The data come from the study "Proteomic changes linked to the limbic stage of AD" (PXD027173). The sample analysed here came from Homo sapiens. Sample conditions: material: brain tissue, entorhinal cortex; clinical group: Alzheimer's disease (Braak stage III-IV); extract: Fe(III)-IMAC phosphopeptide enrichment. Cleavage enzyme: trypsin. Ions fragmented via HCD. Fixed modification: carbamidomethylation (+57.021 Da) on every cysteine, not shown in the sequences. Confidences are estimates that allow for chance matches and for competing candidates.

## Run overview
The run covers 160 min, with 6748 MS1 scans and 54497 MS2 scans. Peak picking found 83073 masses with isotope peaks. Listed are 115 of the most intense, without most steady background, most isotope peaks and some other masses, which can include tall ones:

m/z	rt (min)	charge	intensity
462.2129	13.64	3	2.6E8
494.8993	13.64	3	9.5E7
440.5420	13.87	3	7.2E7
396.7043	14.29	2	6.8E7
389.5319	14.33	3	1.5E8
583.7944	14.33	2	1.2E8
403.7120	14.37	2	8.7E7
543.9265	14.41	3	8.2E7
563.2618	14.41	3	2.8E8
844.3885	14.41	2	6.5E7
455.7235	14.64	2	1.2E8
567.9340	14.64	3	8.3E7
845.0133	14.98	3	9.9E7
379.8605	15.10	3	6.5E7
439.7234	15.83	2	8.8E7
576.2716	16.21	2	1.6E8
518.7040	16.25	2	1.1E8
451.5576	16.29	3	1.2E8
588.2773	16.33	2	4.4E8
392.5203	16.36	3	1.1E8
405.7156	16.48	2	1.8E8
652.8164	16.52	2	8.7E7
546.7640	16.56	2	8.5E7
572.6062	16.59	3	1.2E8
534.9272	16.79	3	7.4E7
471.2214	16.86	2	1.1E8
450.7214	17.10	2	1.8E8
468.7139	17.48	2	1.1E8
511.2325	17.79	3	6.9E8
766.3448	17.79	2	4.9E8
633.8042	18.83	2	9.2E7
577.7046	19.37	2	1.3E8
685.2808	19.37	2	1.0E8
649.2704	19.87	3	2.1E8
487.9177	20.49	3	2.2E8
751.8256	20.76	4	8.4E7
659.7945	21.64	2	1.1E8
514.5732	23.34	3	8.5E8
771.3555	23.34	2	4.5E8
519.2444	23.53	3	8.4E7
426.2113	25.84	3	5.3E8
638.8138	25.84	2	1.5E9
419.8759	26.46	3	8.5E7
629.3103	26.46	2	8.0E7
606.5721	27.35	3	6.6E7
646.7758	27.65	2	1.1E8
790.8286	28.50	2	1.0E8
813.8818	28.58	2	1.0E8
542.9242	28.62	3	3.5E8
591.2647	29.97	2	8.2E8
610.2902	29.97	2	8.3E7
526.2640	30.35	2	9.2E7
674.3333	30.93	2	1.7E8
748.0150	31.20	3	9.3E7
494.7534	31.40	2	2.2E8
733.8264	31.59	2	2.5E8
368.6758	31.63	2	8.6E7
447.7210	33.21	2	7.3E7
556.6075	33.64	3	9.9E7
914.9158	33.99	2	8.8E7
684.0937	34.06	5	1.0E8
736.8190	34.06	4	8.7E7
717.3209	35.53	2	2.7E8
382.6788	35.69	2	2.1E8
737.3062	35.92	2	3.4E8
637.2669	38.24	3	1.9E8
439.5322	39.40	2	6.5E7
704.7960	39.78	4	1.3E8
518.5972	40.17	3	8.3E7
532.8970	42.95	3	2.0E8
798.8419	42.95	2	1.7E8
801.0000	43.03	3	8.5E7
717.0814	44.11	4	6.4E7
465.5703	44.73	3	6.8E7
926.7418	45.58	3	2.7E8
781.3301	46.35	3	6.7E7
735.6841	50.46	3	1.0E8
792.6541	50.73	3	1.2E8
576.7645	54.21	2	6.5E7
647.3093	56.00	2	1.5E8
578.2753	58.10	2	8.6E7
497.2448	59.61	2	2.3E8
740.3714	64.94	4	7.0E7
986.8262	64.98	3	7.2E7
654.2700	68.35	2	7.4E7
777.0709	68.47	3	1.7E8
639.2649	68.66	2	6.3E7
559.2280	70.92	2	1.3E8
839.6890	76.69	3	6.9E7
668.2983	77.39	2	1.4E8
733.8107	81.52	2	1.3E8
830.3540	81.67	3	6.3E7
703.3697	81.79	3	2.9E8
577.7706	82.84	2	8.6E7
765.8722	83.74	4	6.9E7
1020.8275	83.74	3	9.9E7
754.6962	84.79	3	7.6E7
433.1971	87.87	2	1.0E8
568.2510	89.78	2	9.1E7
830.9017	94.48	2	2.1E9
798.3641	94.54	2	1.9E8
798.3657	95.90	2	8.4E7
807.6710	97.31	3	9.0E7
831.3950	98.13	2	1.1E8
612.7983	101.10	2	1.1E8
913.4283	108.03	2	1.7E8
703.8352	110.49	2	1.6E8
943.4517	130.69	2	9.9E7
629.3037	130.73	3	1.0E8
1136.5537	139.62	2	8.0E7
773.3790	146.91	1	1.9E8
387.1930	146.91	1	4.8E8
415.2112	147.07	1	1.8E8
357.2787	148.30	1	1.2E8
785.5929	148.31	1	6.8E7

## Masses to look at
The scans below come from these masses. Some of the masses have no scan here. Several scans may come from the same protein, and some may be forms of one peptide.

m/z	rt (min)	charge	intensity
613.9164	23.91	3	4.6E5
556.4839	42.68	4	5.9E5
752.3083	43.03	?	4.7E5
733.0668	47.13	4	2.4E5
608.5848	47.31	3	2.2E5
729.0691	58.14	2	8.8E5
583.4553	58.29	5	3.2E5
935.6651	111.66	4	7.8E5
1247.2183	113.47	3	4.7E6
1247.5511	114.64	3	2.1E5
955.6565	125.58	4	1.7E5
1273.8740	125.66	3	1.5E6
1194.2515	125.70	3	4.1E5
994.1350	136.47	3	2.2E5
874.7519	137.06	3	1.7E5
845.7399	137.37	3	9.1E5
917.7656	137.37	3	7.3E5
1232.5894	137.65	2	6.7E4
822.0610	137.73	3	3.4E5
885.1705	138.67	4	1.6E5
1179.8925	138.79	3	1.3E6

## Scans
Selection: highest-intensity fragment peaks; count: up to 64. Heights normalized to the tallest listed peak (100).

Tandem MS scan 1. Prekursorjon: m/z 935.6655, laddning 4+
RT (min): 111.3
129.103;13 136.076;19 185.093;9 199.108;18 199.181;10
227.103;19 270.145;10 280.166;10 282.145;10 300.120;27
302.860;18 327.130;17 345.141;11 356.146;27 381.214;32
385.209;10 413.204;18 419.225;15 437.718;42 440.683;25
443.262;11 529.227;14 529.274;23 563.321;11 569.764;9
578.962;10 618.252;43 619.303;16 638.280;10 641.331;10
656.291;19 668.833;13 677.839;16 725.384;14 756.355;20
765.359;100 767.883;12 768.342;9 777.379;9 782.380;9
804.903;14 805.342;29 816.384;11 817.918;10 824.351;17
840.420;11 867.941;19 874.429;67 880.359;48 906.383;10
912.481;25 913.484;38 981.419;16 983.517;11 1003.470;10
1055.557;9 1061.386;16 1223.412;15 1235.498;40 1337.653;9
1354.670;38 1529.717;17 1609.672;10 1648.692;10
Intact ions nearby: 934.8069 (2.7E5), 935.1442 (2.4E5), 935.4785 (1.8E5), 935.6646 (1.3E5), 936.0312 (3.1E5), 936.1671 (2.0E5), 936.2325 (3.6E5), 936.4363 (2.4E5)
Explained peaks: y4 (529.274) | y7 +PSS(ph) (880.359) | y7²⁺ (440.683) | y10 +PEE (1235.498) | y10²⁺ (618.252) | y14²⁺ (824.351) | b3 +ESQ (345.141) | b5 +PS (529.227) | y7-H3PO4 (782.380) | b3-H2O (327.130) | internal PSP (282.145) | internal PSD (300.120) | internal PEE (356.146) | internal PSDL (413.204) | imm(Y) (136.076)
Proposed peptides:
1. ESQPSPPAQEAGYSTLAQSYPSDLPEEPSS(ph)PQER, weak, 45%
2. ESQPSPPAQEAGYSTLAQSYPSDLPEEPS(ph)SPQER, very weak, 10%
The peaks do not settle the modification site.

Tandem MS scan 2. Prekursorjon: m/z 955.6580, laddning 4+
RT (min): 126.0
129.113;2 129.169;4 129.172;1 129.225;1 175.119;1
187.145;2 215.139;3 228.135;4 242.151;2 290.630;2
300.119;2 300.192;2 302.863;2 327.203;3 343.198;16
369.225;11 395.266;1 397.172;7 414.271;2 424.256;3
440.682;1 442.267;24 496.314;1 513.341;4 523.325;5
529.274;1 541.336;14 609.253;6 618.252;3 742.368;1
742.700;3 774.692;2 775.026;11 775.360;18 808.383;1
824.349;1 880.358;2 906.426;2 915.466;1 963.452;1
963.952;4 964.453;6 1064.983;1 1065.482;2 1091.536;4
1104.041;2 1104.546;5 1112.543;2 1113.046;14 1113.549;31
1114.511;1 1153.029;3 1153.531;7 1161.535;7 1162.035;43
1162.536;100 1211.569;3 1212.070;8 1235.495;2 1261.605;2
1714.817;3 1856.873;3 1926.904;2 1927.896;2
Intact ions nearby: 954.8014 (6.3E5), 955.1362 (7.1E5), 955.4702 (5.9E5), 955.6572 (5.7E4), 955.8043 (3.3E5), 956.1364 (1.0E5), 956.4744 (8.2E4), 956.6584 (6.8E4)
Explained peaks: y1 +R (175.119) | y4 +PQE (529.274) | y7 +PSS(ph) (880.358) | y7²⁺ (440.682) | y10 +PEE (1235.495) | y10²⁺ (618.252) | y14²⁺ (824.349) | y14-H3PO4²⁺ (775.360) | imm(R) (129.113)
Proposed peptides:
1. ESQPS(ph)PPAQEAGYSTLAQSYPSDLPEEPSS(ph)PQER, very weak, 30%
2. ES(ph)QPSPPAQEAGYSTLAQSYPSDLPEEPSS(ph)PQER, very weak, 10%
3. ESQPS(ph)PPAQEAGYSTLAQSYPSDLPEEPS(ph)SPQER, very weak, 5%
4. ESQPSPPAQEAGYS(ph)TLAQSYPSDLPEEPSS(ph)PQER, very weak, 5%
The peaks do not settle the modification site.

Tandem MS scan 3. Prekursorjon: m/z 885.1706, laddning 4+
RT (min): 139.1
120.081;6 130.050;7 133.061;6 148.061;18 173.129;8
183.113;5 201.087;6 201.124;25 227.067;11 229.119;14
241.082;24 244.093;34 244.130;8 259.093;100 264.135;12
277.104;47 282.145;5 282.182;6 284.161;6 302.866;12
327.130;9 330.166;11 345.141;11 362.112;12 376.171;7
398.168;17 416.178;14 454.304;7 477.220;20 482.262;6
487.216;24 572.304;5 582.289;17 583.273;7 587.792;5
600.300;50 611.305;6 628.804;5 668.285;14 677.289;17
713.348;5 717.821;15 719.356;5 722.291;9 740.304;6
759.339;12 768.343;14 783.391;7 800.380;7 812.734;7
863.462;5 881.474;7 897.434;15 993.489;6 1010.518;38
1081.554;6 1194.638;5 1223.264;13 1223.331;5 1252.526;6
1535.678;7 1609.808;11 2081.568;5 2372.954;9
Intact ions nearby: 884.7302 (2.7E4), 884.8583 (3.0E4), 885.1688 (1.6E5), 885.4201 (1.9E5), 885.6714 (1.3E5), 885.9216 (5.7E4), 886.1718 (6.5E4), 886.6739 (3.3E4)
Explained peaks: y1 +E (148.061) | y2 +E (277.104) | y3 +V (376.171) | y4 +T (477.220) | b2 +DQ (244.093) | b3 +T (345.141) | b4 +A (416.178) | b5 +A (487.216) | b6 +L (600.300) | b9 +PLA (881.474) | b11 +AE (1081.554) | b16 (1609.808) | y1-H2O (130.050) | y2-H2O (259.093) | b2-NH3 (227.067) | b3-H2O (327.130) | b4-H2O (398.168) | b6-H2O (582.289) | b6-NH3 (583.273) | b9-H2O (863.462) | a6 (572.304) | internal TV-CO (173.129) | internal TV-H2O (183.113) | internal AE (201.087) | internal TV (201.124) | internal VE (229.119) | internal TAA (244.130) | internal PPS-H2O (264.135) | internal PPS (282.145) | internal ALP (282.182) | internal TVE (330.166) | internal PPS(ph) (362.112) | internal PLAAE (482.262) | internal PLAAEE (611.305)
Proposed peptides:
1. DQTAALPLAAEETANLPPS(ph)PPPSPASEQTVTVEE, very weak, 30%
2. DQTAALPLAAEETANLPPSPPPS(ph)PASEQTVTVEE, very weak, 25%
3. DQTAALPLAAEETANLPPSPPPSPASEQT(ph)VTVEE, very weak, 20%
4. DQTAALPLAAEETANLPPSPPPSPAS(ph)EQTVTVEE, very weak, 10%
The peaks do not settle the modification site.

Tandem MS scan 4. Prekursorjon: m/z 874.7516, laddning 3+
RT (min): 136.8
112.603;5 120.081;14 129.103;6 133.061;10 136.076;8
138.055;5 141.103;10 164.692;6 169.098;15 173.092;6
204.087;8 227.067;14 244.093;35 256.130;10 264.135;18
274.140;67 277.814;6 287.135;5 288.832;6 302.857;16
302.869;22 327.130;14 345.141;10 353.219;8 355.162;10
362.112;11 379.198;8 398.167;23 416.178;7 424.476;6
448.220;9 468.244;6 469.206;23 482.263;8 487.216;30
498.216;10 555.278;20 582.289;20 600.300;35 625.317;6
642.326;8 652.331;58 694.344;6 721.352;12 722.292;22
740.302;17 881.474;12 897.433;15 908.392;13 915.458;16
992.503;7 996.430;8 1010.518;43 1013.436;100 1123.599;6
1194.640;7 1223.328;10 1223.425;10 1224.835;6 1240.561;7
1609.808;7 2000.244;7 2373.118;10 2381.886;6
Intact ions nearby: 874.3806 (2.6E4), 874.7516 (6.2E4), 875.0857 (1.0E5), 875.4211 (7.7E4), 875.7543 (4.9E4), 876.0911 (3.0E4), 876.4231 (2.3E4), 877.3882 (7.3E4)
Explained peaks: y3 +PAS (274.140) | y6 +PPS (555.278) | y7 +P (652.331) | y10 +PPS(ph) (1013.436) | y12 +NL (1240.561) | b2 +DQ (244.093) | b3 +T (345.141) | b4 +A (416.178) | b5 +A (487.216) | b6 +L (600.300) | b9 +PLA (881.474) | b16 (1609.808) | y3-H2O (256.130) | y8-H3PO4 (721.352) | y10-H3PO4 (915.458) | b2-NH3 (227.067) | b3-H2O (327.130) | b4-H2O (398.167) | b5-H2O (469.206) | b6-H2O (582.289) | internal PA-CO (141.103) | internal PA (169.098) | internal TA (173.092) | internal TAN (287.135) | internal AALP (353.219) | internal PPS(ph) (362.112) | internal PPPS (379.198) | internal PLAAE (482.263)
Proposed peptides:
1. DQTAALPLAAEETANLPPS(ph)PPPSPAS, moderate, 80%
2. DQTAALPLAEAETANLPPS(ph)PPPSPAS, very weak, 10%
The peaks leave doubt about the order of one residue pair.

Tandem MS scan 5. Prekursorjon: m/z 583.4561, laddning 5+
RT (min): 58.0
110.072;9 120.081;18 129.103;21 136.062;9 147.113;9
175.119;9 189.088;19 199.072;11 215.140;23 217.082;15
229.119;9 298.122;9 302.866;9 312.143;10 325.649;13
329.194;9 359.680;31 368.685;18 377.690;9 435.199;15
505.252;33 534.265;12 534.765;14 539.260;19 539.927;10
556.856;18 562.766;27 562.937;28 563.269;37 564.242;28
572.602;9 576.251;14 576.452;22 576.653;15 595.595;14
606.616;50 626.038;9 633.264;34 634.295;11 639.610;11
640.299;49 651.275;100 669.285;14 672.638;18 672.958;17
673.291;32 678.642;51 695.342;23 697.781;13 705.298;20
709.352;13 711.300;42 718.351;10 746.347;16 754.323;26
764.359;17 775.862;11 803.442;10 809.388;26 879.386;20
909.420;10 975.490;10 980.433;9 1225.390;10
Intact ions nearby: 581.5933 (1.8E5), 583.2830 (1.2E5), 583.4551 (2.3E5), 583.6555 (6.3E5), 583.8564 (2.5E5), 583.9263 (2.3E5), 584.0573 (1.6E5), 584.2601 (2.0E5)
Explained peaks: y1 +K (147.113) | y6 (709.352) | y9²⁺ +GDK (505.252) | y10²⁺ +N(deam) (562.766) | y12²⁺ +HK (695.342) | y14²⁺ +PM (809.388) | y14³⁺ (539.927) | y17³⁺ +T(ph)MS (672.958) | y18³⁺ +D (711.300) | b2 +ES (217.082) | b6 (669.285) | y1-H2O (129.103) | y16-H2O²⁺ (909.420) | b2-H2O (199.072) | b4-H2O (435.199) | b5-H2O (564.242) | b6-H2O (651.275) | b7-H2O (764.359) | b8-H2O (879.386) | b9-H3PO4 (980.433) | a2 (189.088) | imm(H) (110.072) | imm(F) (120.081) | y10²⁺ isotope (563.269) | y17³⁺ isotope (673.291)
Proposed peptides:
1. ESVHESIDT(ph)MSPMHKN(deam)GDKEFQTGK, strong, 90%

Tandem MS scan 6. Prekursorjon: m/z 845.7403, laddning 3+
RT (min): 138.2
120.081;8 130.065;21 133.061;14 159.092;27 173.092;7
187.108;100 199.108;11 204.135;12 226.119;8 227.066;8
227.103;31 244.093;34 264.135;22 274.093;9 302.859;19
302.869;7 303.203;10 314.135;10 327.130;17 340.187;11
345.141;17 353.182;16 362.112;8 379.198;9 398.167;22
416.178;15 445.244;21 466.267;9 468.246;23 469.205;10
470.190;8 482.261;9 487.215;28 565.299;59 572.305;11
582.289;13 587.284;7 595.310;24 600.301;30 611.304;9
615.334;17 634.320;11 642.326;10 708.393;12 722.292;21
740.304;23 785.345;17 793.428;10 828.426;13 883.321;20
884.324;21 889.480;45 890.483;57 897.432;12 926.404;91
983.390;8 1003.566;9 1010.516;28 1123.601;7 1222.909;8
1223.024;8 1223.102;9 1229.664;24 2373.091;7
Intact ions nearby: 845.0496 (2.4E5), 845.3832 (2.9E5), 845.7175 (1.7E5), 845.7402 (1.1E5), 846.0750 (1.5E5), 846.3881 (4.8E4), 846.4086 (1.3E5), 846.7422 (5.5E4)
Explained peaks: y2 +PA (187.108) | y5 +PPS (468.246) | y6 +P (565.299) | y9 +PPS(ph) (926.404) | b2 +DQ (244.093) | b3 +T (345.141) | b4 +A (416.178) | b5 +A (487.215) | b6 +L (600.301) | y4-H2O (353.182) | y7-H3PO4 (634.320) | y9-H3PO4 (828.426) | b2-NH3 (227.066) | b3-H2O (327.130) | b4-H2O (398.167) | b5-H2O (469.205) | b5-NH3 (470.190) | b6-H2O (582.289) | a6 (572.305) | internal TA (173.092) | internal PPS(ph) (362.112) | internal PPPS (379.198) | internal PLAAE (482.261) | internal PLAAEE (611.304)
Proposed peptides:
1. DQTAALPLAAEETANLPPS(ph)PPPSPA, strong, 90%

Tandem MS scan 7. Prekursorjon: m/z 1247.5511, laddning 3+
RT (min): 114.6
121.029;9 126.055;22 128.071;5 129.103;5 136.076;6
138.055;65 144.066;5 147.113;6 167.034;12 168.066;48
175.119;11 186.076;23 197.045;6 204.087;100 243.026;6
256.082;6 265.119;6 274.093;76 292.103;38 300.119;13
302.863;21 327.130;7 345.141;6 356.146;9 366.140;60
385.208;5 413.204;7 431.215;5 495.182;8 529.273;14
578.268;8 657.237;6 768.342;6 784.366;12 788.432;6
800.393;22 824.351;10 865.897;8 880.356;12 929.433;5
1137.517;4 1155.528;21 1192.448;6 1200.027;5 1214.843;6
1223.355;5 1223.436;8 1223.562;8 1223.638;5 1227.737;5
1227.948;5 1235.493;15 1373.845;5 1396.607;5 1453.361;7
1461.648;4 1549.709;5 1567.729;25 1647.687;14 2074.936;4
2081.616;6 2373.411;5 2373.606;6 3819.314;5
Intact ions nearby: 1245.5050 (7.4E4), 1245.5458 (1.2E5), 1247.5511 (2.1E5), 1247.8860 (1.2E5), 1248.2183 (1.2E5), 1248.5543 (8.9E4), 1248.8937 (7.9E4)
Explained peaks: y1 +R (175.119) | y4 +PQE (529.273) | y7 +PSS (800.393) | y8 +E (929.433) | y10 +PE (1155.528) | y10²⁺ (578.268) | y14 (1567.729) | y14²⁺ (784.366) | y15²⁺ +Y (865.897) | b3 +ESQ (345.141) | y10-H2O (1137.517) | y14-H2O (1549.709) | b3-H2O (327.130) | b20-H3PO4 (2074.936) | imm(Y) (136.076)
Proposed peptides:
1. ESQPS(ph)PPAQEAGYSTLAQSYPSDLPEEPSSPQER via the M+1 peak, weak, 55%

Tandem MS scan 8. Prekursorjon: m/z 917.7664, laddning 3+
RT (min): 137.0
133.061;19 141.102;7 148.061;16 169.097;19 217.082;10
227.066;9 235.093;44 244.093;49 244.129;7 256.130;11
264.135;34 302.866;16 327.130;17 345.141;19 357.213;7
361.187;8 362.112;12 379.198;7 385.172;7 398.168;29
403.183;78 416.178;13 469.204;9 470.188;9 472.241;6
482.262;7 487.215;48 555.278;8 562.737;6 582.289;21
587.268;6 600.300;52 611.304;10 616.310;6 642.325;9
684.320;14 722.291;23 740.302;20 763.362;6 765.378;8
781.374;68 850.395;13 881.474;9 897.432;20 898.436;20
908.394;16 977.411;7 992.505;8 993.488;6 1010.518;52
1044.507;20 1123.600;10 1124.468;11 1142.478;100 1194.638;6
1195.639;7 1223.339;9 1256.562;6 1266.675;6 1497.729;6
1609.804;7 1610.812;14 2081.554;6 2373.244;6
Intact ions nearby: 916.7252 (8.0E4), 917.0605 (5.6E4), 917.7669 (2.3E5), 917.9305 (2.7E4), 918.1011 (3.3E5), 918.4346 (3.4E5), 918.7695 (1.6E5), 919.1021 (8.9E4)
Compared with scan 6, the neutral mass is about 216.08 Da heavier. The two peak together, so the shorter may have broken off the longer in the ion source. Recurring here: that scan's b2, b3, b4, b5 and b6. Shifted by that mass: that scan's y2 to 403.183 (y4 here), y5 to 684.320 (y7 here), y6 to 781.374 (y8 here), y9 to 1142.478 (y11 here).
Explained peaks: y1 +E (148.061) | y2 +S (235.093) | y4 +PA (403.183) | y6 +PS (587.268) | y7 +P (684.320) | y8 +P (781.374) | y11 +PPS(ph) (1142.478) | b2 +DQ (244.093) | b3 +T (345.141) | b4 +A (416.178) | b5 +A (487.215) | b6 +L (600.300) | b9 +PLA (881.474) | b16 (1609.804) | y2-H2O (217.082) | y4-H2O (385.172) | y8-H2O (763.362) | y9-H3PO4 (850.395) | y11-H3PO4 (1044.507) | y11-H2O (1124.468) | b2-NH3 (227.066) | b3-H2O (327.130) | b4-H2O (398.168) | b5-H2O (469.204) | b5-NH3 (470.188) | b6-H2O (582.289) | internal PA-CO (141.102) | internal PA (169.097) | internal TAA (244.129) | internal SPA (256.130) | internal TAAL (357.213) | internal PPS(ph) (362.112) | internal PPPS (379.198) | internal PLAAE (482.262) | internal PLAAEE (611.304)
Proposed peptides:
1. DQTAALPLAAEETANLPPS(ph)PPPSPASE, weak, 55%
2. DQTAALPLAEAETANLPPS(ph)PPPSPASE, weak, 45%
The peaks leave doubt about the order of one residue pair.

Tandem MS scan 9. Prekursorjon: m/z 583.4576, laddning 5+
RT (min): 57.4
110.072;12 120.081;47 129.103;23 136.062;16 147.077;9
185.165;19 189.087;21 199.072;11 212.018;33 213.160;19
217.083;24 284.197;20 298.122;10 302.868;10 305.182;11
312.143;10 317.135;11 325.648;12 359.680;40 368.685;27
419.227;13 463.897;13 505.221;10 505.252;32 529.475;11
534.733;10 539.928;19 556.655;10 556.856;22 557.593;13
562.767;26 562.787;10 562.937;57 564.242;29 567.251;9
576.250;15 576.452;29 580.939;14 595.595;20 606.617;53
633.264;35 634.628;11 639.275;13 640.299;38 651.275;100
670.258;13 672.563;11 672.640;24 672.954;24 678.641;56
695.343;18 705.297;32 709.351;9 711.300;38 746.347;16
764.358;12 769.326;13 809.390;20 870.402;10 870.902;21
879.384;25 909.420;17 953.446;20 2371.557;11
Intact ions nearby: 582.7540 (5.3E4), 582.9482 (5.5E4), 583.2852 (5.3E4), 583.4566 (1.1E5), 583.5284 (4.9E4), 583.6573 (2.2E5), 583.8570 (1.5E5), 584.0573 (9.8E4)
The same precursor as scan 5. A modification may sit on another residue here, which would move the fragments between the two sites. Shared peaks include scan 5's b2, y6, y9²⁺, y10²⁺, y12²⁺, y14²⁺ and y14³⁺.
Explained peaks: y3 +TGK (305.182) | y6 +EFQ (709.351) | y7²⁺ +K (419.227) | y9²⁺ +GD (505.252) | y10²⁺ +N(deam) (562.767) | y12²⁺ +HK (695.343) | y12³⁺ (463.897) | y14²⁺ +PM (809.390) | y14³⁺ (539.928) | b2 +ES (217.083) | y1-H2O (129.103) | y16-H2O²⁺ (909.420) | b2-H2O (199.072) | b5-H2O (564.242) | b6-H3PO4 (651.275) | b7-H3PO4 (764.358) | b8-H3PO4 (879.384) | a2 (189.087) | imm(H) (110.072) | imm(F) (120.081)
Proposed peptides:
1. ESVHES(ph)IDTMSPMHKN(deam)GDKEFQTGK, strong, 90%

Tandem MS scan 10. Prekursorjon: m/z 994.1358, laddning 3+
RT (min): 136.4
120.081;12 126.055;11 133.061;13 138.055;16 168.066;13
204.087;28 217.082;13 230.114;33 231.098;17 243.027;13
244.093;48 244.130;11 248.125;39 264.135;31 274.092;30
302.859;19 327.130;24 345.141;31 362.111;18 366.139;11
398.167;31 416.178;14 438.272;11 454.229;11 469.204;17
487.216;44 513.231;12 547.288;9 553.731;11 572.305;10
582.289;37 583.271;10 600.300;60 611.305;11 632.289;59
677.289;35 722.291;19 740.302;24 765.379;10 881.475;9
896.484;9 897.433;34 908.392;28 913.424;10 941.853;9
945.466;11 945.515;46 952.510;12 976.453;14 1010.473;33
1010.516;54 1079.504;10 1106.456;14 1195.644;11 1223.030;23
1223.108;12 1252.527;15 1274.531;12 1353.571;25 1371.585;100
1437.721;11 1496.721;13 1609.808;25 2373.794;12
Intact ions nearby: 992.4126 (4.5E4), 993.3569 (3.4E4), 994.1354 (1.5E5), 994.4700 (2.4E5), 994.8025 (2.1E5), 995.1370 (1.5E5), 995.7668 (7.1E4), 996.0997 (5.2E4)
Against scan 6, the neutral mass is about 445.19 Da heavier. The peaks in common include that scan's b2, b3, b4, b5 and b6. Moved by the same mass: scan 6's y2 to 632.289 (y6 here), y5 to 913.424 (y9 here), y6 to 1010.473 (y10 here), y9 to 1371.585 (y13 here).
Explained peaks: y2 +QT (248.125) | y6 (632.289) | y9 +PPS (913.424) | y10 +P (1010.473) | y12 +PS(ph) (1274.531) | y13 +P (1371.585) | b2 +DQ (244.093) | b3 +T (345.141) | b4 +A (416.178) | b5 +A (487.216) | b6 +L (600.300) | b9 +PLA (881.475) | b10 +A (952.510) | b15 (1496.721) | b16 +L (1609.808) | y2-H2O (230.114) | y2-NH3 (231.098) | y11-H3PO4 (1079.504) | y13-H2O (1353.571) | b3-H2O (327.130) | b4-H2O (398.167) | b5-H2O (469.204) | b6-H2O (582.289) | b6-NH3 (583.271) | a6 (572.305) | internal SE (217.082) | internal TAA (244.130) | internal PPS(ph) (362.111) | internal PASEQ (513.231) | internal PPPSPA (547.288) | internal PLAAEE (611.305)
Proposed peptides:
1. DQTAALPLAAEETANLPPS(ph)PPPSPASEQT, very strong, 98%

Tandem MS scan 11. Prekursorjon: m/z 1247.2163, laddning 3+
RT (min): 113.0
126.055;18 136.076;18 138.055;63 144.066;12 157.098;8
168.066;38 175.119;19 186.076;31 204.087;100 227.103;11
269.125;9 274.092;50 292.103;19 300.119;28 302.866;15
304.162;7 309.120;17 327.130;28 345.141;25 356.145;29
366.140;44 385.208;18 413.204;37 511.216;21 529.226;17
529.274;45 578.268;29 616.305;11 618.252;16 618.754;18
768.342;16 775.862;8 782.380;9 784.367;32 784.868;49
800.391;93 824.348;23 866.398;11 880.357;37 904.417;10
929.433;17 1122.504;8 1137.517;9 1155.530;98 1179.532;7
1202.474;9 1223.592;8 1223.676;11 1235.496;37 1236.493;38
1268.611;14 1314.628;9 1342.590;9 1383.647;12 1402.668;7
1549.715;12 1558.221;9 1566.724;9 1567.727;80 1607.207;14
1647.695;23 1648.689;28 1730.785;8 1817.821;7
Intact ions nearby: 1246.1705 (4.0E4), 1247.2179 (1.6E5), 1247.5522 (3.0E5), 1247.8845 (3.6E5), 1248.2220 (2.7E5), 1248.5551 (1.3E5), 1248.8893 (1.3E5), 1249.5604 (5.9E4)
Explained peaks: y1 +R (175.119) | y2 +E (304.162) | y4 +PQ (529.274) | y5 +S (616.305) | y7 +PS (800.391) | y8 +E (929.433) | y10 +PE (1155.530) | y10²⁺ (578.268) | y11 +L (1268.611) | y12 +D (1383.647) | y14 +PS (1567.727) | y14²⁺ (784.367) | y15 +Y (1730.785) | y16 +S (1817.821) | b3 +ESQ (345.141) | b5 +PS (529.226) | b11 (1122.504) | b12 +G (1179.532) | b13 +Y (1342.590) | y7-H2O (782.380) | y10-H2O (1137.517) | y14-H2O (1549.715) | b3-H2O (327.130) | b5-H2O (511.216) | b9-H2O (904.417) | internal PE (227.103) | internal PSD (300.119) | internal PEE (356.145) | internal PSDL (413.204) | imm(Y) (136.076) | y14²⁺ isotope (784.868)
Proposed peptides:
1. ESQPSPPAQEAGYS(ph)TLAQSYPSDLPEEPSSPQER, weak, 45%
2. ESQPSPPAQEAGYST(ph)LAQSYPSDLPEEPSSPQER, very weak, 30%
3. ESQPSPPAQEAGYSTLAQS(ph)YPSDLPEEPSSPQER, very weak, 10%
4. ESQPSPPAQEAGY(ph)STLAQSYPSDLPEEPSSPQER, very weak, 10%
The peaks do not settle the modification site.

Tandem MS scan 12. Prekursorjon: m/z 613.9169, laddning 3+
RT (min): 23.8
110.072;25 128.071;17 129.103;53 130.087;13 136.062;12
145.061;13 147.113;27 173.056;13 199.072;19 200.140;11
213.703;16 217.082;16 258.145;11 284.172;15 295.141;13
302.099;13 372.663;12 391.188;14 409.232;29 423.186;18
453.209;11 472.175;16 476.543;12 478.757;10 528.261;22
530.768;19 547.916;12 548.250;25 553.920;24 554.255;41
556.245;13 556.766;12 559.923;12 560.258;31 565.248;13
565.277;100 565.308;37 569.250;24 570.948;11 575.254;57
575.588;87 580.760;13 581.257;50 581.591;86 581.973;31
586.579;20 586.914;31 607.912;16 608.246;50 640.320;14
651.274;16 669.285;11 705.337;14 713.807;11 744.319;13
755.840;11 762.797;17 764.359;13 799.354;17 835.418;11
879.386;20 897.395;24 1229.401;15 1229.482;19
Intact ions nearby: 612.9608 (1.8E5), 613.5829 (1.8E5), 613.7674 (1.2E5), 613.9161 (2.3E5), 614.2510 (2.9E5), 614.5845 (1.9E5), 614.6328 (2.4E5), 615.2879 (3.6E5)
Compared with scan 5, the neutral mass is about 1073.52 Da lighter. Recurring here: scan 5's b2, b6 and y1.
Explained peaks: y1 +K (147.113) | y2 +H (284.172) | y4 +PM(ox) (528.261) | y7²⁺ +TM(ox)S(ph) (472.175) | y12²⁺ (762.797) | b2 +ES (217.082) | b4 +VH (453.209) | b6 +ES (669.285) | b8 +ID (897.395) | y1-H2O (129.103) | y1-NH3 (130.087) | y6-H3PO4 (744.319) | y6-H3PO4²⁺ (372.663) | y7-H3PO4²⁺ (423.186) | y10-H3PO4²⁺ (580.760) | y12-H3PO4²⁺ (713.807) | b2-H2O (199.072) | b6-H2O (651.274) | b7-H2O (764.359) | b8-H2O (879.386) | prec-H3PO4³⁺ (581.257) | prec-H2O³⁺ (607.912) | prec-NH3³⁺ (608.246) | imm(H) (110.072) | prec-H3PO4³⁺ isotope (581.591)
Proposed peptides:
1. ESVHESIDTM(ox)S(ph)PM(ox)HK, very strong, 99%

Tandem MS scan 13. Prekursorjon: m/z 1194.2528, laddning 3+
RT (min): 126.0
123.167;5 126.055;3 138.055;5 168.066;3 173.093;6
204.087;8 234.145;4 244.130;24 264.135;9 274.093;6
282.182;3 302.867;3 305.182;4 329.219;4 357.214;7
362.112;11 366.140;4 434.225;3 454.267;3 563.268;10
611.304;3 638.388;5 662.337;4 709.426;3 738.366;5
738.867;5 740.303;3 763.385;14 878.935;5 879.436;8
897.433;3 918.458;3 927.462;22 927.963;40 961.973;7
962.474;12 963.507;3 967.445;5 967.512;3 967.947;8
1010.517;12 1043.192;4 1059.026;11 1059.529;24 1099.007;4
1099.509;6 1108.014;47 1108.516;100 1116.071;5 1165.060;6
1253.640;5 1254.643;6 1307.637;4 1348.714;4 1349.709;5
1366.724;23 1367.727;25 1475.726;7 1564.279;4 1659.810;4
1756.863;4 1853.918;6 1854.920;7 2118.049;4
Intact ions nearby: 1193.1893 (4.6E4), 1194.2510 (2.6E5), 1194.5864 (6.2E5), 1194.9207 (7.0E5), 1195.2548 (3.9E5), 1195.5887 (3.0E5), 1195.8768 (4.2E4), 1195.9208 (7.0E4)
Explained peaks: y2 +SK (234.145) | y3 +A (305.182) | y4 +E (434.225) | y5 +E (563.268) | y6 +V (662.337) | y7 +T (763.385) | y9 +TV (963.507) | y12 +SEQ (1307.637) | y14 +PA (1475.726) | y14²⁺ (738.366) | y16 +PS (1659.810) | y17 +P (1756.863) | y17²⁺ (878.935) | y18 +P (1853.918) | y18²⁺ (927.462) | y21²⁺ +PPS(ph) (1108.014) | b2 +TA (173.093) | b3 +A (244.130) | b4 +L (357.214) | b5 +P (454.267) | b7 +LA (638.388) | b8 +A (709.426) | b10 +EE (967.512) | b13 +TAN (1253.640) | b14 +L (1366.724) | y18-H2O²⁺ (918.458) | y19-H3PO4²⁺ (961.973) | y21-H3PO4²⁺ (1059.026) | y21-H2O²⁺ (1099.007) | y21-NH3²⁺ (1099.509) | b14-H2O (1348.714) | b14-NH3 (1349.709) | a4 (329.219) | internal ALP (282.182) | internal PPS(ph) (362.112) | internal PLAAEE (611.304) | y14²⁺ isotope (738.867) | y17²⁺ isotope (879.436) | y18²⁺ isotope (927.963) | y19-H3PO4²⁺ isotope (962.474) | y21-H3PO4²⁺ isotope (1059.529) | y21²⁺ isotope (1108.516) | b13 isotope (1254.643) | b14 isotope (1367.727) | y18 isotope (1854.920)
Proposed peptides:
1. TAALPLAAEETANLPPS(ph)PPPSPASEQTVTVEEASK, very strong, 99%

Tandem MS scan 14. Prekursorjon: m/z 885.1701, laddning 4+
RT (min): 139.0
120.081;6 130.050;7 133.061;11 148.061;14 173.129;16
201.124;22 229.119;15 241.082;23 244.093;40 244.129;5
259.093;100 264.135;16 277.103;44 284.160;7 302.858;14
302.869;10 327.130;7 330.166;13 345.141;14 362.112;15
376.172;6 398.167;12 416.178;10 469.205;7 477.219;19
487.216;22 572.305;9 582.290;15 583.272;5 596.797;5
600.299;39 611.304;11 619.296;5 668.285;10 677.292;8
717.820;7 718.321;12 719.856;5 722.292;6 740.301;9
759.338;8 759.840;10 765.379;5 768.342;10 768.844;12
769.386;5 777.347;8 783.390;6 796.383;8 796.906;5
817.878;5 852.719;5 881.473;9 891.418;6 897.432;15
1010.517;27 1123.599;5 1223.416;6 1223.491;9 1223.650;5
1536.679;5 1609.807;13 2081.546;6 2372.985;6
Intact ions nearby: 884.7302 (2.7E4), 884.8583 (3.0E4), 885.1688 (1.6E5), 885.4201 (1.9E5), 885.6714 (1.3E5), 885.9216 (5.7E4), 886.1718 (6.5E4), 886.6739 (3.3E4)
Explained peaks: y1 +E (148.061) | y2 +E (277.103) | y3 +V (376.172) | y4 +T (477.219) | b2 +DQ (244.093) | b3 +T (345.141) | b4 +A (416.178) | b5 +A (487.216) | b6 +L (600.299) | b9 +PLA (881.473) | b16 (1609.807) | y1-H2O (130.050) | y2-H2O (259.093) | b3-H2O (327.130) | b4-H2O (398.167) | b5-H2O (469.205) | b6-H2O (582.290) | b6-NH3 (583.272) | a6 (572.305) | internal TV-CO (173.129) | internal TV (201.124) | internal VE (229.119) | internal TAA (244.129) | internal TVE (330.166) | internal PPS(ph) (362.112) | internal PLAAEE (611.304)
Proposed peptides:
1. DQTAALPLAAEETANLPPS(ph)PPPSPASEQTVTVEE, very weak, 30%
2. DQTAALPLAAEETANLPPSPPPS(ph)PASEQTVTVEE, very weak, 25%
3. DQTAALPLAAEETANLPPSPPPSPASEQT(ph)VTVEE, very weak, 20%
4. DQTAALPLAAEETANLPPSPPPSPAS(ph)EQTVTVEE, very weak, 10%
The peaks do not settle the modification site.

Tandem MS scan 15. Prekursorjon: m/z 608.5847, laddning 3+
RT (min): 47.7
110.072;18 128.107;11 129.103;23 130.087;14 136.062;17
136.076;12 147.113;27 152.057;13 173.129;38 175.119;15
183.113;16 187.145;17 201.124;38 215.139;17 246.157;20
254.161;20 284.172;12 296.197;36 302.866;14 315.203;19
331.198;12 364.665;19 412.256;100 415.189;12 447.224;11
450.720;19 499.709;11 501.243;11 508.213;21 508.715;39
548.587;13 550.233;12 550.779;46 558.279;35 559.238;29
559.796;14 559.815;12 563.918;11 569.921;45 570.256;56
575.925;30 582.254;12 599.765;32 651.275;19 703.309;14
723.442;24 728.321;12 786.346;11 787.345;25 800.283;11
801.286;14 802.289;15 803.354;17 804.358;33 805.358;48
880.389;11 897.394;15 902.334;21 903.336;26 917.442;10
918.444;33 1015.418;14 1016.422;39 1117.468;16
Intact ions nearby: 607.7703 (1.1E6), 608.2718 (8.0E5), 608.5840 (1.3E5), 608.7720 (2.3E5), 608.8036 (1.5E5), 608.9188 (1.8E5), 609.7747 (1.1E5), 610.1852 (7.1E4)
Relative to scan 12, the neutral mass is about 16.00 Da lighter. The peaks in common include that scan's b8, y1 and y2.
Explained peaks: y1 +K (147.113) | y2 +H (284.172) | b5 (582.254) | b8 +SID (897.394) | y1-H2O (129.103) | y1-NH3 (130.087) | y6-H3PO4 (728.321) | y6-H3PO4²⁺ (364.665) | y7-H3PO4²⁺ (415.189) | b6-H2O (651.275) | b11-H3PO4²⁺ (599.765) | prec-H3PO4³⁺ (575.925) | imm(H) (110.072)
Proposed peptides:
1. ESVHESIDTMS(ph)PM(ox)HK, strong, 90%

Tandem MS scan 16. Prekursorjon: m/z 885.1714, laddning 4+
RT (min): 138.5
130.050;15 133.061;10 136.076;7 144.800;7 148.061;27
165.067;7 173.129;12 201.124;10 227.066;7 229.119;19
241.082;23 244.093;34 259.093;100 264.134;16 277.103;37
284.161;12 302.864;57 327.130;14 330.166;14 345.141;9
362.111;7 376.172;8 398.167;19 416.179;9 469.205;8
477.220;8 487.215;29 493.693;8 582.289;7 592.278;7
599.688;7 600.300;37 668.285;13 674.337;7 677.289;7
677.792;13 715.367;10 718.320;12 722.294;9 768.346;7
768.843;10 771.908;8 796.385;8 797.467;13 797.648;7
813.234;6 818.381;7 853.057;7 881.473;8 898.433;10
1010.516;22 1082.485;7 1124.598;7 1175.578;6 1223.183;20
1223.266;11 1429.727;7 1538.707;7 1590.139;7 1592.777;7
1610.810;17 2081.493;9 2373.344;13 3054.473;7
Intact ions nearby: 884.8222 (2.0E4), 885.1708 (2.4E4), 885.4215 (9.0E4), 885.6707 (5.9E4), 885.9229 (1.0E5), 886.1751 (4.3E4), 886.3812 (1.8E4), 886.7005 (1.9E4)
Explained peaks: y1 +E (148.061) | y2 +E (277.103) | y3 +V (376.172) | y4 +T (477.220) | b2 +DQ (244.093) | b3 +T (345.141) | b4 +A (416.179) | b5 +A (487.215) | b6 +L (600.300) | b9 +PLA (881.473) | y1-H2O (130.050) | y2-H2O (259.093) | b2-NH3 (227.066) | b3-H2O (327.130) | b4-H2O (398.167) | b5-H2O (469.205) | b6-H2O (582.289) | b16-NH3 (1592.777) | internal TV-CO (173.129) | internal TV (201.124) | internal VE (229.119) | internal TVE (330.166) | internal PPS(ph) (362.111)
Proposed peptides:
1. DQTAALPLAAEETANLPPS(ph)PPPSPASEQTVTVEE, very weak, 25%
2. DQTAALPLAAEETANLPPSPPPSPASEQT(ph)VTVEE, very weak, 25%
3. DQTAALPLAAEETANLPPSPPPS(ph)PASEQTVTVEE, very weak, 25%
4. DQTAALPLAAEETANLPPSPPPSPAS(ph)EQTVTVEE, very weak, 10%
The peaks do not settle the modification site.

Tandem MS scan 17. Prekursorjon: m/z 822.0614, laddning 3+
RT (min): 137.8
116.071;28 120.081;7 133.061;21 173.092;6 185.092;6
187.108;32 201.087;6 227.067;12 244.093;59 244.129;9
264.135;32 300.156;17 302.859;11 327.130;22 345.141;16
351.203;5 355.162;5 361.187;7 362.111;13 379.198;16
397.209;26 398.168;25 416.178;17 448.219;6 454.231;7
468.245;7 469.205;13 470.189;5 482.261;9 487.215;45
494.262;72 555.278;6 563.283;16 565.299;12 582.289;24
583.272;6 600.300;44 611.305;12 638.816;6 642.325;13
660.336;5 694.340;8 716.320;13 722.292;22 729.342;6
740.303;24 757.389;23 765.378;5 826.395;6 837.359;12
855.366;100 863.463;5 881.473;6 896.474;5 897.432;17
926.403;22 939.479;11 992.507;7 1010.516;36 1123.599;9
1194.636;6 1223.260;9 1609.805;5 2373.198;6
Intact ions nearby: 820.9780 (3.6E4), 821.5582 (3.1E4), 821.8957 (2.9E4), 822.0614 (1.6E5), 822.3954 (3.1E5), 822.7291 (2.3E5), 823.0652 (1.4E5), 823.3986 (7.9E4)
Against scan 6, this peptide measures about 71.04 Da lighter. Recurring here: scan 6's b2, b3, b4, b5 and b6. Shifted by that mass: scan 6's y2 to 116.071 (y1 here), y5 to 397.209 (y4 here), y6 to 494.262 (y5 here), y9 to 855.366 (y8 here).
Explained peaks: y1 +P (116.071) | y3 +PS (300.156) | y4 +P (397.209) | y5 +P (494.262) | y8 +PPS(ph) (855.366) | b2 +DQ (244.093) | b3 +T (345.141) | b4 +A (416.178) | b5 +A (487.215) | b6 +L (600.300) | b9 +PLA (881.473) | b16 (1609.805) | y2-H2O (185.092) | y4-H2O (379.198) | y6-H3PO4 (563.283) | y7-H3PO4 (660.336) | y7-H2O (740.303) | y8-H3PO4 (757.389) | y8-H2O (837.359) | b2-NH3 (227.067) | b3-H2O (327.130) | b4-H2O (398.168) | b5-H2O (469.205) | b5-NH3 (470.189) | b6-H2O (582.289) | b6-NH3 (583.272) | b9-H2O (863.463) | internal TA (173.092) | internal AE (201.087) | internal TAA (244.129) | internal PPS(ph) (362.111) | internal PLAAE (482.261) | internal PLAAEE (611.305)
Proposed peptides:
1. DQTAALPLAAEETANLPPS(ph)PPPSP, strong, 85%
2. DQTAALPLAEAETANLPPS(ph)PPPSP, very weak, 10%
The peaks leave doubt about the order of one residue pair.

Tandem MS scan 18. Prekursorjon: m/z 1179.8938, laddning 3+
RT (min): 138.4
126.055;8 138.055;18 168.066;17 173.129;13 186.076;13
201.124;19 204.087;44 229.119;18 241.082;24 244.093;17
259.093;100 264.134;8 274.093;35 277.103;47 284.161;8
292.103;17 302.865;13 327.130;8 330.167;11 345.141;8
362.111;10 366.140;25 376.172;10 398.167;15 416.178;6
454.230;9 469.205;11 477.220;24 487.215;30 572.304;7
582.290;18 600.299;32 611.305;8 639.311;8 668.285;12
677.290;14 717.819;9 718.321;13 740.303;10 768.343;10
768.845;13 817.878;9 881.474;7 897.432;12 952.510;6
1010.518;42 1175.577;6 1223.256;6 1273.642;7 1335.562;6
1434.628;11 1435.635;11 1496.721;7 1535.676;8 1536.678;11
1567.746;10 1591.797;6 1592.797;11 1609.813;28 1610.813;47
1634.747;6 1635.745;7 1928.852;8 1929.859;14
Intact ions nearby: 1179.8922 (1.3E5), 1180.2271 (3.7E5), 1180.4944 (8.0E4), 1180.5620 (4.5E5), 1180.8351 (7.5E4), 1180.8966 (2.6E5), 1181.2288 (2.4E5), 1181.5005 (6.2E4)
Explained peaks: y2 +EE (277.103) | y3 +V (376.172) | y4 +T (477.220) | y15 (1567.746) | y18 +PPS(ph) (1928.852) | b2 +DQ (244.093) | b3 +T (345.141) | b4 +A (416.178) | b5 +A (487.215) | b6 +L (600.299) | b9 +PLA (881.474) | b10 +A (952.510) | b15 (1496.721) | b16 +L (1609.813) | y2-H2O (259.093) | b3-H2O (327.130) | b4-H2O (398.167) | b5-H2O (469.205) | b6-H2O (582.290) | b16-H2O (1591.797) | a6 (572.304) | internal TVE (330.167) | internal PPS(ph) (362.111) | internal PLAAEE (611.305) | b16-H2O isotope (1592.797) | b16 isotope (1610.813) | y18 isotope (1929.859)
Proposed peptides:
1. DQTAALPLAAEETANLPPS(ph)PPPSPASEQTVTVEE, weak, 40%
2. DQTAALPLAAEETANLPPSPPPS(ph)PASEQTVTVEE, very weak, 25%
3. DQTAALPLAAEETANLPPSPPPSPAS(ph)EQTVTVEE, very weak, 15%
4. DQTAALPLAAEETANLPPSPPPSPASEQT(ph)VTVEE, very weak, 10%
The peaks do not settle the modification site.

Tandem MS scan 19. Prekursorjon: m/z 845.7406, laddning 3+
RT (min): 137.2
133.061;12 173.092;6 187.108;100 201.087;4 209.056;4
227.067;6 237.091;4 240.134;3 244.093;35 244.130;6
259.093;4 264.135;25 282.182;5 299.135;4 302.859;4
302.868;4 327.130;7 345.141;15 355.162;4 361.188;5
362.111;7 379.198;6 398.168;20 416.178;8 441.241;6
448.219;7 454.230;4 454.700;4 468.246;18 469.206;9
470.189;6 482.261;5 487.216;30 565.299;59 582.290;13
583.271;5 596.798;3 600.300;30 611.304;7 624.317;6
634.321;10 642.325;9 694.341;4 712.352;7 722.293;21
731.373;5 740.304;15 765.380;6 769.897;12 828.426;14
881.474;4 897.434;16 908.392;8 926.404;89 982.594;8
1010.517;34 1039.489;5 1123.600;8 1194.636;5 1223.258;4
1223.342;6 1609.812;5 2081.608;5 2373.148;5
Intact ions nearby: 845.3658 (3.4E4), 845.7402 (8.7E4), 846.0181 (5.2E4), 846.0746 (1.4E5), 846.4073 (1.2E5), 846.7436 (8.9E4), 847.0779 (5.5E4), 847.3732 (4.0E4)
The same precursor as scan 6. The peaks in common include scan 6's b3, b4, b5, b6, y2, y5, y6 and y9.
Explained peaks: y2 +PA (187.108) | y5 +PPS (468.246) | y6 +P (565.299) | y9 +PPS(ph) (926.404) | y10 +L (1039.489) | b2 +DQ (244.093) | b3 +T (345.141) | b4 +A (416.178) | b5 +A (487.216) | b6 +L (600.300) | b9 +PLA (881.474) | b16 (1609.812) | y7-H3PO4 (634.321) | y8-H3PO4 (731.373) | y9-H3PO4 (828.426) | y9-H2O (908.392) | b2-NH3 (227.067) | b3-H2O (327.130) | b4-H2O (398.168) | b5-H2O (469.206) | b5-NH3 (470.189) | b6-H2O (582.290) | b6-NH3 (583.271) | internal TA (173.092) | internal AE (201.087) | internal TAA (244.130) | internal EE (259.093) | internal ALP (282.182) | internal PPS(ph) (362.111) | internal PPPS (379.198) | internal PLAAE (482.261) | internal PLAAEE (611.304)
Proposed peptides:
1. DQTAALPLAAEETANLPPS(ph)PPPSPA, very strong, 98%

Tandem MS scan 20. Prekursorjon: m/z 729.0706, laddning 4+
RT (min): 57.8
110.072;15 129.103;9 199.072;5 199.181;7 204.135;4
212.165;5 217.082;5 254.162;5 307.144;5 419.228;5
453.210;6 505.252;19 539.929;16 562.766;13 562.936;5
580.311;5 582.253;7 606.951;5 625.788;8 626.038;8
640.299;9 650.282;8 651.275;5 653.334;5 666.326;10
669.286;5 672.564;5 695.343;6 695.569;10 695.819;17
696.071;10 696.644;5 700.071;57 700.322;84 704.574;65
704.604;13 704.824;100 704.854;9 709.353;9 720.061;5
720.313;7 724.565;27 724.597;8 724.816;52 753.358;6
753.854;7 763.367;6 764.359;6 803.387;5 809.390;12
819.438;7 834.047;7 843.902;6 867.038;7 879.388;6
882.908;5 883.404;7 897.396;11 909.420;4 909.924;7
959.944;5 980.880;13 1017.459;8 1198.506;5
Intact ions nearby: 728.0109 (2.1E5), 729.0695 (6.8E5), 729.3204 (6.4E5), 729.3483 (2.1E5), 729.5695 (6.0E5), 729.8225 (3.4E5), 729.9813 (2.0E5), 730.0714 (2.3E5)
The same neutral mass as scan 9, at another charge and at about the same time. A modification may sit on another residue here, which would move the fragments between the two sites. Recurring here: that scan's b2, y6, y7²⁺, y9²⁺, y10²⁺, y12²⁺, y14²⁺ and y14³⁺.
Explained peaks: y2 +GK (204.135) | y5 +FQT (580.311) | y6 +E (709.353) | y7²⁺ +K (419.228) | y9²⁺ +GD (505.252) | y10²⁺ +N(deam) (562.766) | y12²⁺ +HK (695.343) | y14²⁺ +PM (809.390) | y14³⁺ (539.929) | y22⁴⁺ (650.282) | b2 +ES (217.082) | b4 +VH (453.210) | b5 +E (582.253) | b6 +S (669.286) | b8 +ID (897.396) | y1-H2O (129.103) | y7-H2O (819.438) | y15-H3PO4²⁺ (843.902) | y16-H3PO4²⁺ (909.420) | y17-H3PO4²⁺ (959.944) | y18-H3PO4²⁺ (1017.459) | b2-H2O (199.072) | b6-H2O (651.275) | b7-H2O (764.359) | b8-H2O (879.388) | b11-H3PO4 (1198.506) | prec-H3PO4⁴⁺ (704.574) | prec-H2O⁴⁺ (724.565) | prec-NH3⁴⁺ (724.816) | imm(H) (110.072) | prec-H3PO4⁴⁺ isotope (704.824) | y16-H3PO4²⁺ isotope (909.924)
Proposed peptides:
1. ESVHESIDTMS(ph)PMHKN(deam)GDKEFQTGK, strong, 90%

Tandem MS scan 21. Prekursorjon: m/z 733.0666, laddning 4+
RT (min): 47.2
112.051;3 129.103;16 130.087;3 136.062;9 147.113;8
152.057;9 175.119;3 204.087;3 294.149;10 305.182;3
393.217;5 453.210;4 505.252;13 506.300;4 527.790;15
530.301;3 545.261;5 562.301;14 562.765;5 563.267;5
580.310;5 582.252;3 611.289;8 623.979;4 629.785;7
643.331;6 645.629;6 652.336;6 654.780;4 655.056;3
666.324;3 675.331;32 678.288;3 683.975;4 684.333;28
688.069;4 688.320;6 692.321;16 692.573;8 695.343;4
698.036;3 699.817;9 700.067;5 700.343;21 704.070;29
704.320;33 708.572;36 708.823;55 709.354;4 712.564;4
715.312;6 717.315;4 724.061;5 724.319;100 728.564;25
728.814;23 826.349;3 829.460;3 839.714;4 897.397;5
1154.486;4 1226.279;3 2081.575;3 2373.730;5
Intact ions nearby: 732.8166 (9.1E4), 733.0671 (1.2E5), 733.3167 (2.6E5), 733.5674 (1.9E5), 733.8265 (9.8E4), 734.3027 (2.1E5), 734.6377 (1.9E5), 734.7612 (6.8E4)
Relative to scan 20, the neutral mass is about 15.98 Da heavier. Shared peaks include that scan's b4, b5, b8, y5, y6, y9²⁺, y10²⁺ and y12²⁺.
Explained peaks: y1 +K (147.113) | y3 +TG (305.182) | y5 +FQ (580.310) | y6 +E (709.354) | y9²⁺ +GDK (505.252) | y10²⁺ +N(deam) (562.765) | y12²⁺ +HK (695.343) | y17³⁺ (678.288) | y21³⁺ (826.349) | b4 (453.210) | b5 +E (582.252) | b8 +SID (897.397) | y1-H2O (129.103) | y1-NH3 (130.087) | y5-H2O (562.301) | y6-NH3 (692.321) | prec-H3PO4⁴⁺ (708.572) | prec-H2O⁴⁺ (728.564) | prec-NH3⁴⁺ (728.814) | y10²⁺ isotope (563.267) | prec-H3PO4⁴⁺ isotope (708.823)
Proposed peptides:
1. ESVHESIDT(ph)M(ox)SPMHKN(deam)GDKEFQTGK, strong, 90%

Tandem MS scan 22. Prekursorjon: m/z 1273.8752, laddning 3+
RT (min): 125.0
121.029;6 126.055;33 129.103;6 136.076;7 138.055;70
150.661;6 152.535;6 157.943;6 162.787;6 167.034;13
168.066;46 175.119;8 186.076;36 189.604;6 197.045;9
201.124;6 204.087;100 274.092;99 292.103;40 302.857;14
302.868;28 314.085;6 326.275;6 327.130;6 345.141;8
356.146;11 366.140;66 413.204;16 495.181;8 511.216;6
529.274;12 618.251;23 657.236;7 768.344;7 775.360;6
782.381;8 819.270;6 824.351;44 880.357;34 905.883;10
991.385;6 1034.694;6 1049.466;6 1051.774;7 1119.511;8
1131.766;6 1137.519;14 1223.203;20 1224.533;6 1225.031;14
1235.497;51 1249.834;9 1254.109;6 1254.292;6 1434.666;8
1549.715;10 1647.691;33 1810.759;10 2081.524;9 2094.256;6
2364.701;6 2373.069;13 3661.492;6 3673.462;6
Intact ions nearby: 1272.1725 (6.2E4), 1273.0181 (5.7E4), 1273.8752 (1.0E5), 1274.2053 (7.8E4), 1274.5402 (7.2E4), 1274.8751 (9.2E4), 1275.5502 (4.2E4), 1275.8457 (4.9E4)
Explained peaks: y1 +R (175.119) | y4 +PQE (529.274) | y7 +PSS(ph) (880.357) | y10 +PEE (1235.497) | y10²⁺ (618.251) | y14 (1647.691) | y14²⁺ (824.351) | y15 +Y (1810.759) | y15²⁺ (905.883) | b3 +ESQ (345.141) | y7-H3PO4 (782.381) | y8-H2O (991.385) | y10-H3PO4 (1137.519) | y14-H3PO4 (1549.715) | y14-H3PO4²⁺ (775.360) | b3-H2O (327.130) | b5-H3PO4 (511.216) | internal PEE (356.146) | internal PSDL (413.204) | imm(Y) (136.076)
Proposed peptides:
1. ESQPS(ph)PPAQEAGYSTLAQSYPSDLPEEPSS(ph)PQER, weak, 40%
2. ESQPS(ph)PPAQEAGYSTLAQSYPSDLPEEPS(ph)SPQER, very weak, 15%
The peaks do not settle the modification site.

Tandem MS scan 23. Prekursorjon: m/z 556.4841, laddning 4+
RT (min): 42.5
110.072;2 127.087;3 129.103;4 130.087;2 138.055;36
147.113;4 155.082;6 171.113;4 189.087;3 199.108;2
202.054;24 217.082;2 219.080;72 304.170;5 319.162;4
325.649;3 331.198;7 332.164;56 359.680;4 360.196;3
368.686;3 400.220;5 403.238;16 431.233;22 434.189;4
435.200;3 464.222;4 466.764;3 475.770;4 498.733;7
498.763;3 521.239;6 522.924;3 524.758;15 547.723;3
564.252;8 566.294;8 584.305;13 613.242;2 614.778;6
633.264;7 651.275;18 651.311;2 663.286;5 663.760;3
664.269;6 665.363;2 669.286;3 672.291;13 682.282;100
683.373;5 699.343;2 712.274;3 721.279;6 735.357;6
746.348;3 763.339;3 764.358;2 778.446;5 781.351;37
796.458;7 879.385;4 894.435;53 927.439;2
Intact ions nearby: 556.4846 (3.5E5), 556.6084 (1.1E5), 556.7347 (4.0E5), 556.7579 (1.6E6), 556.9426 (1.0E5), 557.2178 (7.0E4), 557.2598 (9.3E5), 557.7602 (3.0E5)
Explained peaks: y1 +K (147.113) | y3 +GD (319.162) | y4 +N(deam) (434.189) | y6 +HK (699.343) | y8 +PM (927.439) | y8²⁺ (464.222) | y9²⁺ +S(ph) (547.723) | y10²⁺ +M (613.242) | y11²⁺ +T (663.760) | y12²⁺ +D (721.279) | b2 +ES (217.082) | b6 (669.286) | y1-H2O (129.103) | y1-NH3 (130.087) | y9-H3PO4²⁺ (498.733) | y11-H3PO4²⁺ (614.778) | y12-H3PO4²⁺ (672.291) | y12-H2O²⁺ (712.274) | b4-H2O (435.200) | b6-H2O (651.275) | b7-H2O (764.358) | b8-H2O (879.385) | a2 (189.087) | imm(H) (110.072)
Proposed peptides:
1. ESVHESIDTMS(ph)PMHKN(deam)GDK, weak, 40%

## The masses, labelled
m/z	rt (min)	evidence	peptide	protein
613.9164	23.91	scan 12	ESVHESIDTM(ox)S(ph)PM(ox)HK	MAP2
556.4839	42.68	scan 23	ESVHESIDTMS(ph)PMHKN(deam)GDK (only a guess)	MAP2, if the peptide is right
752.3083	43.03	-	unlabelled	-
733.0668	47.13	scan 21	ESVHESIDT(ph)M(ox)SPMHKN(deam)GDKEFQTGK	MAP2
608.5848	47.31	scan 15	ESVHESIDTMS(ph)PM(ox)HK	MAP2
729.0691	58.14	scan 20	ESVHESIDTMS(ph)PMHKN(deam)GDKEFQTGK	MAP2
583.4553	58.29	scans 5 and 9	ESVHESIDT(ph)MSPMHKN(deam)GDKEFQTGK	MAP2
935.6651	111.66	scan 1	ESQPSPPAQEAGYSTLAQSYPSDLPEEPSS(ph)PQER (only a guess)	MAP2, if the peptide is right
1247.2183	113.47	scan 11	ESQPSPPAQEAGYS(ph)TLAQSYPSDLPEEPSSPQER (site uncertain)	MAP2
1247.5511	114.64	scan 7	ESQPS(ph)PPAQEAGYSTLAQSYPSDLPEEPSSPQER via the M+1 peak (uncertain)	MAP2, if the peptide is right
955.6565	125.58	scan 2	ESQPS(ph)PPAQEAGYSTLAQSYPSDLPEEPSS(ph)PQER (only a guess)	MAP2, if the peptide is right
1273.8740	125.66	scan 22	ESQPS(ph)PPAQEAGYSTLAQSYPSDLPEEPSS(ph)PQER (only a guess)	MAP2, if the peptide is right
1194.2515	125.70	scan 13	TAALPLAAEETANLPPS(ph)PPPSPASEQTVTVEEASK	a variant or close relative of MAP2
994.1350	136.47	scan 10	DQTAALPLAAEETANLPPS(ph)PPPSPASEQT	MAP2
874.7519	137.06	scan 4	DQTAALPLAAEETANLPPS(ph)PPPSPAS (uncertain)	MAP2, if the peptide is right
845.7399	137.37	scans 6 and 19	DQTAALPLAAEETANLPPS(ph)PPPSPA	MAP2
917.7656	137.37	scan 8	DQTAALPLAAEETANLPPS(ph)PPPSPASE (uncertain)	MAP2, if the peptide is right
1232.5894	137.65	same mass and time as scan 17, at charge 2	DQTAALPLAAEETANLPPS(ph)PPPSP	MAP2
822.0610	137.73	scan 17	DQTAALPLAAEETANLPPS(ph)PPPSP	MAP2
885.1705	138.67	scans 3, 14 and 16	DQTAALPLAAEETANLPPS(ph)PPPSPASEQTVTVEE (site uncertain)	MAP2
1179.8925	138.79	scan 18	DQTAALPLAAEETANLPPS(ph)PPPSPASEQTVTVEE (site uncertain)	MAP2

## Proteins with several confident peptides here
- Scans 3, 5, 6, 9, 10, 11, 12, 13, 14, 15, 16, 17, 18, 19, 20 and 21: 8 peptides of Microtubule-associated protein 2 (MAP2, P11137) or of its close relatives. Scans 1, 2, 4, 7, 8, 22 and 23 may belong here too.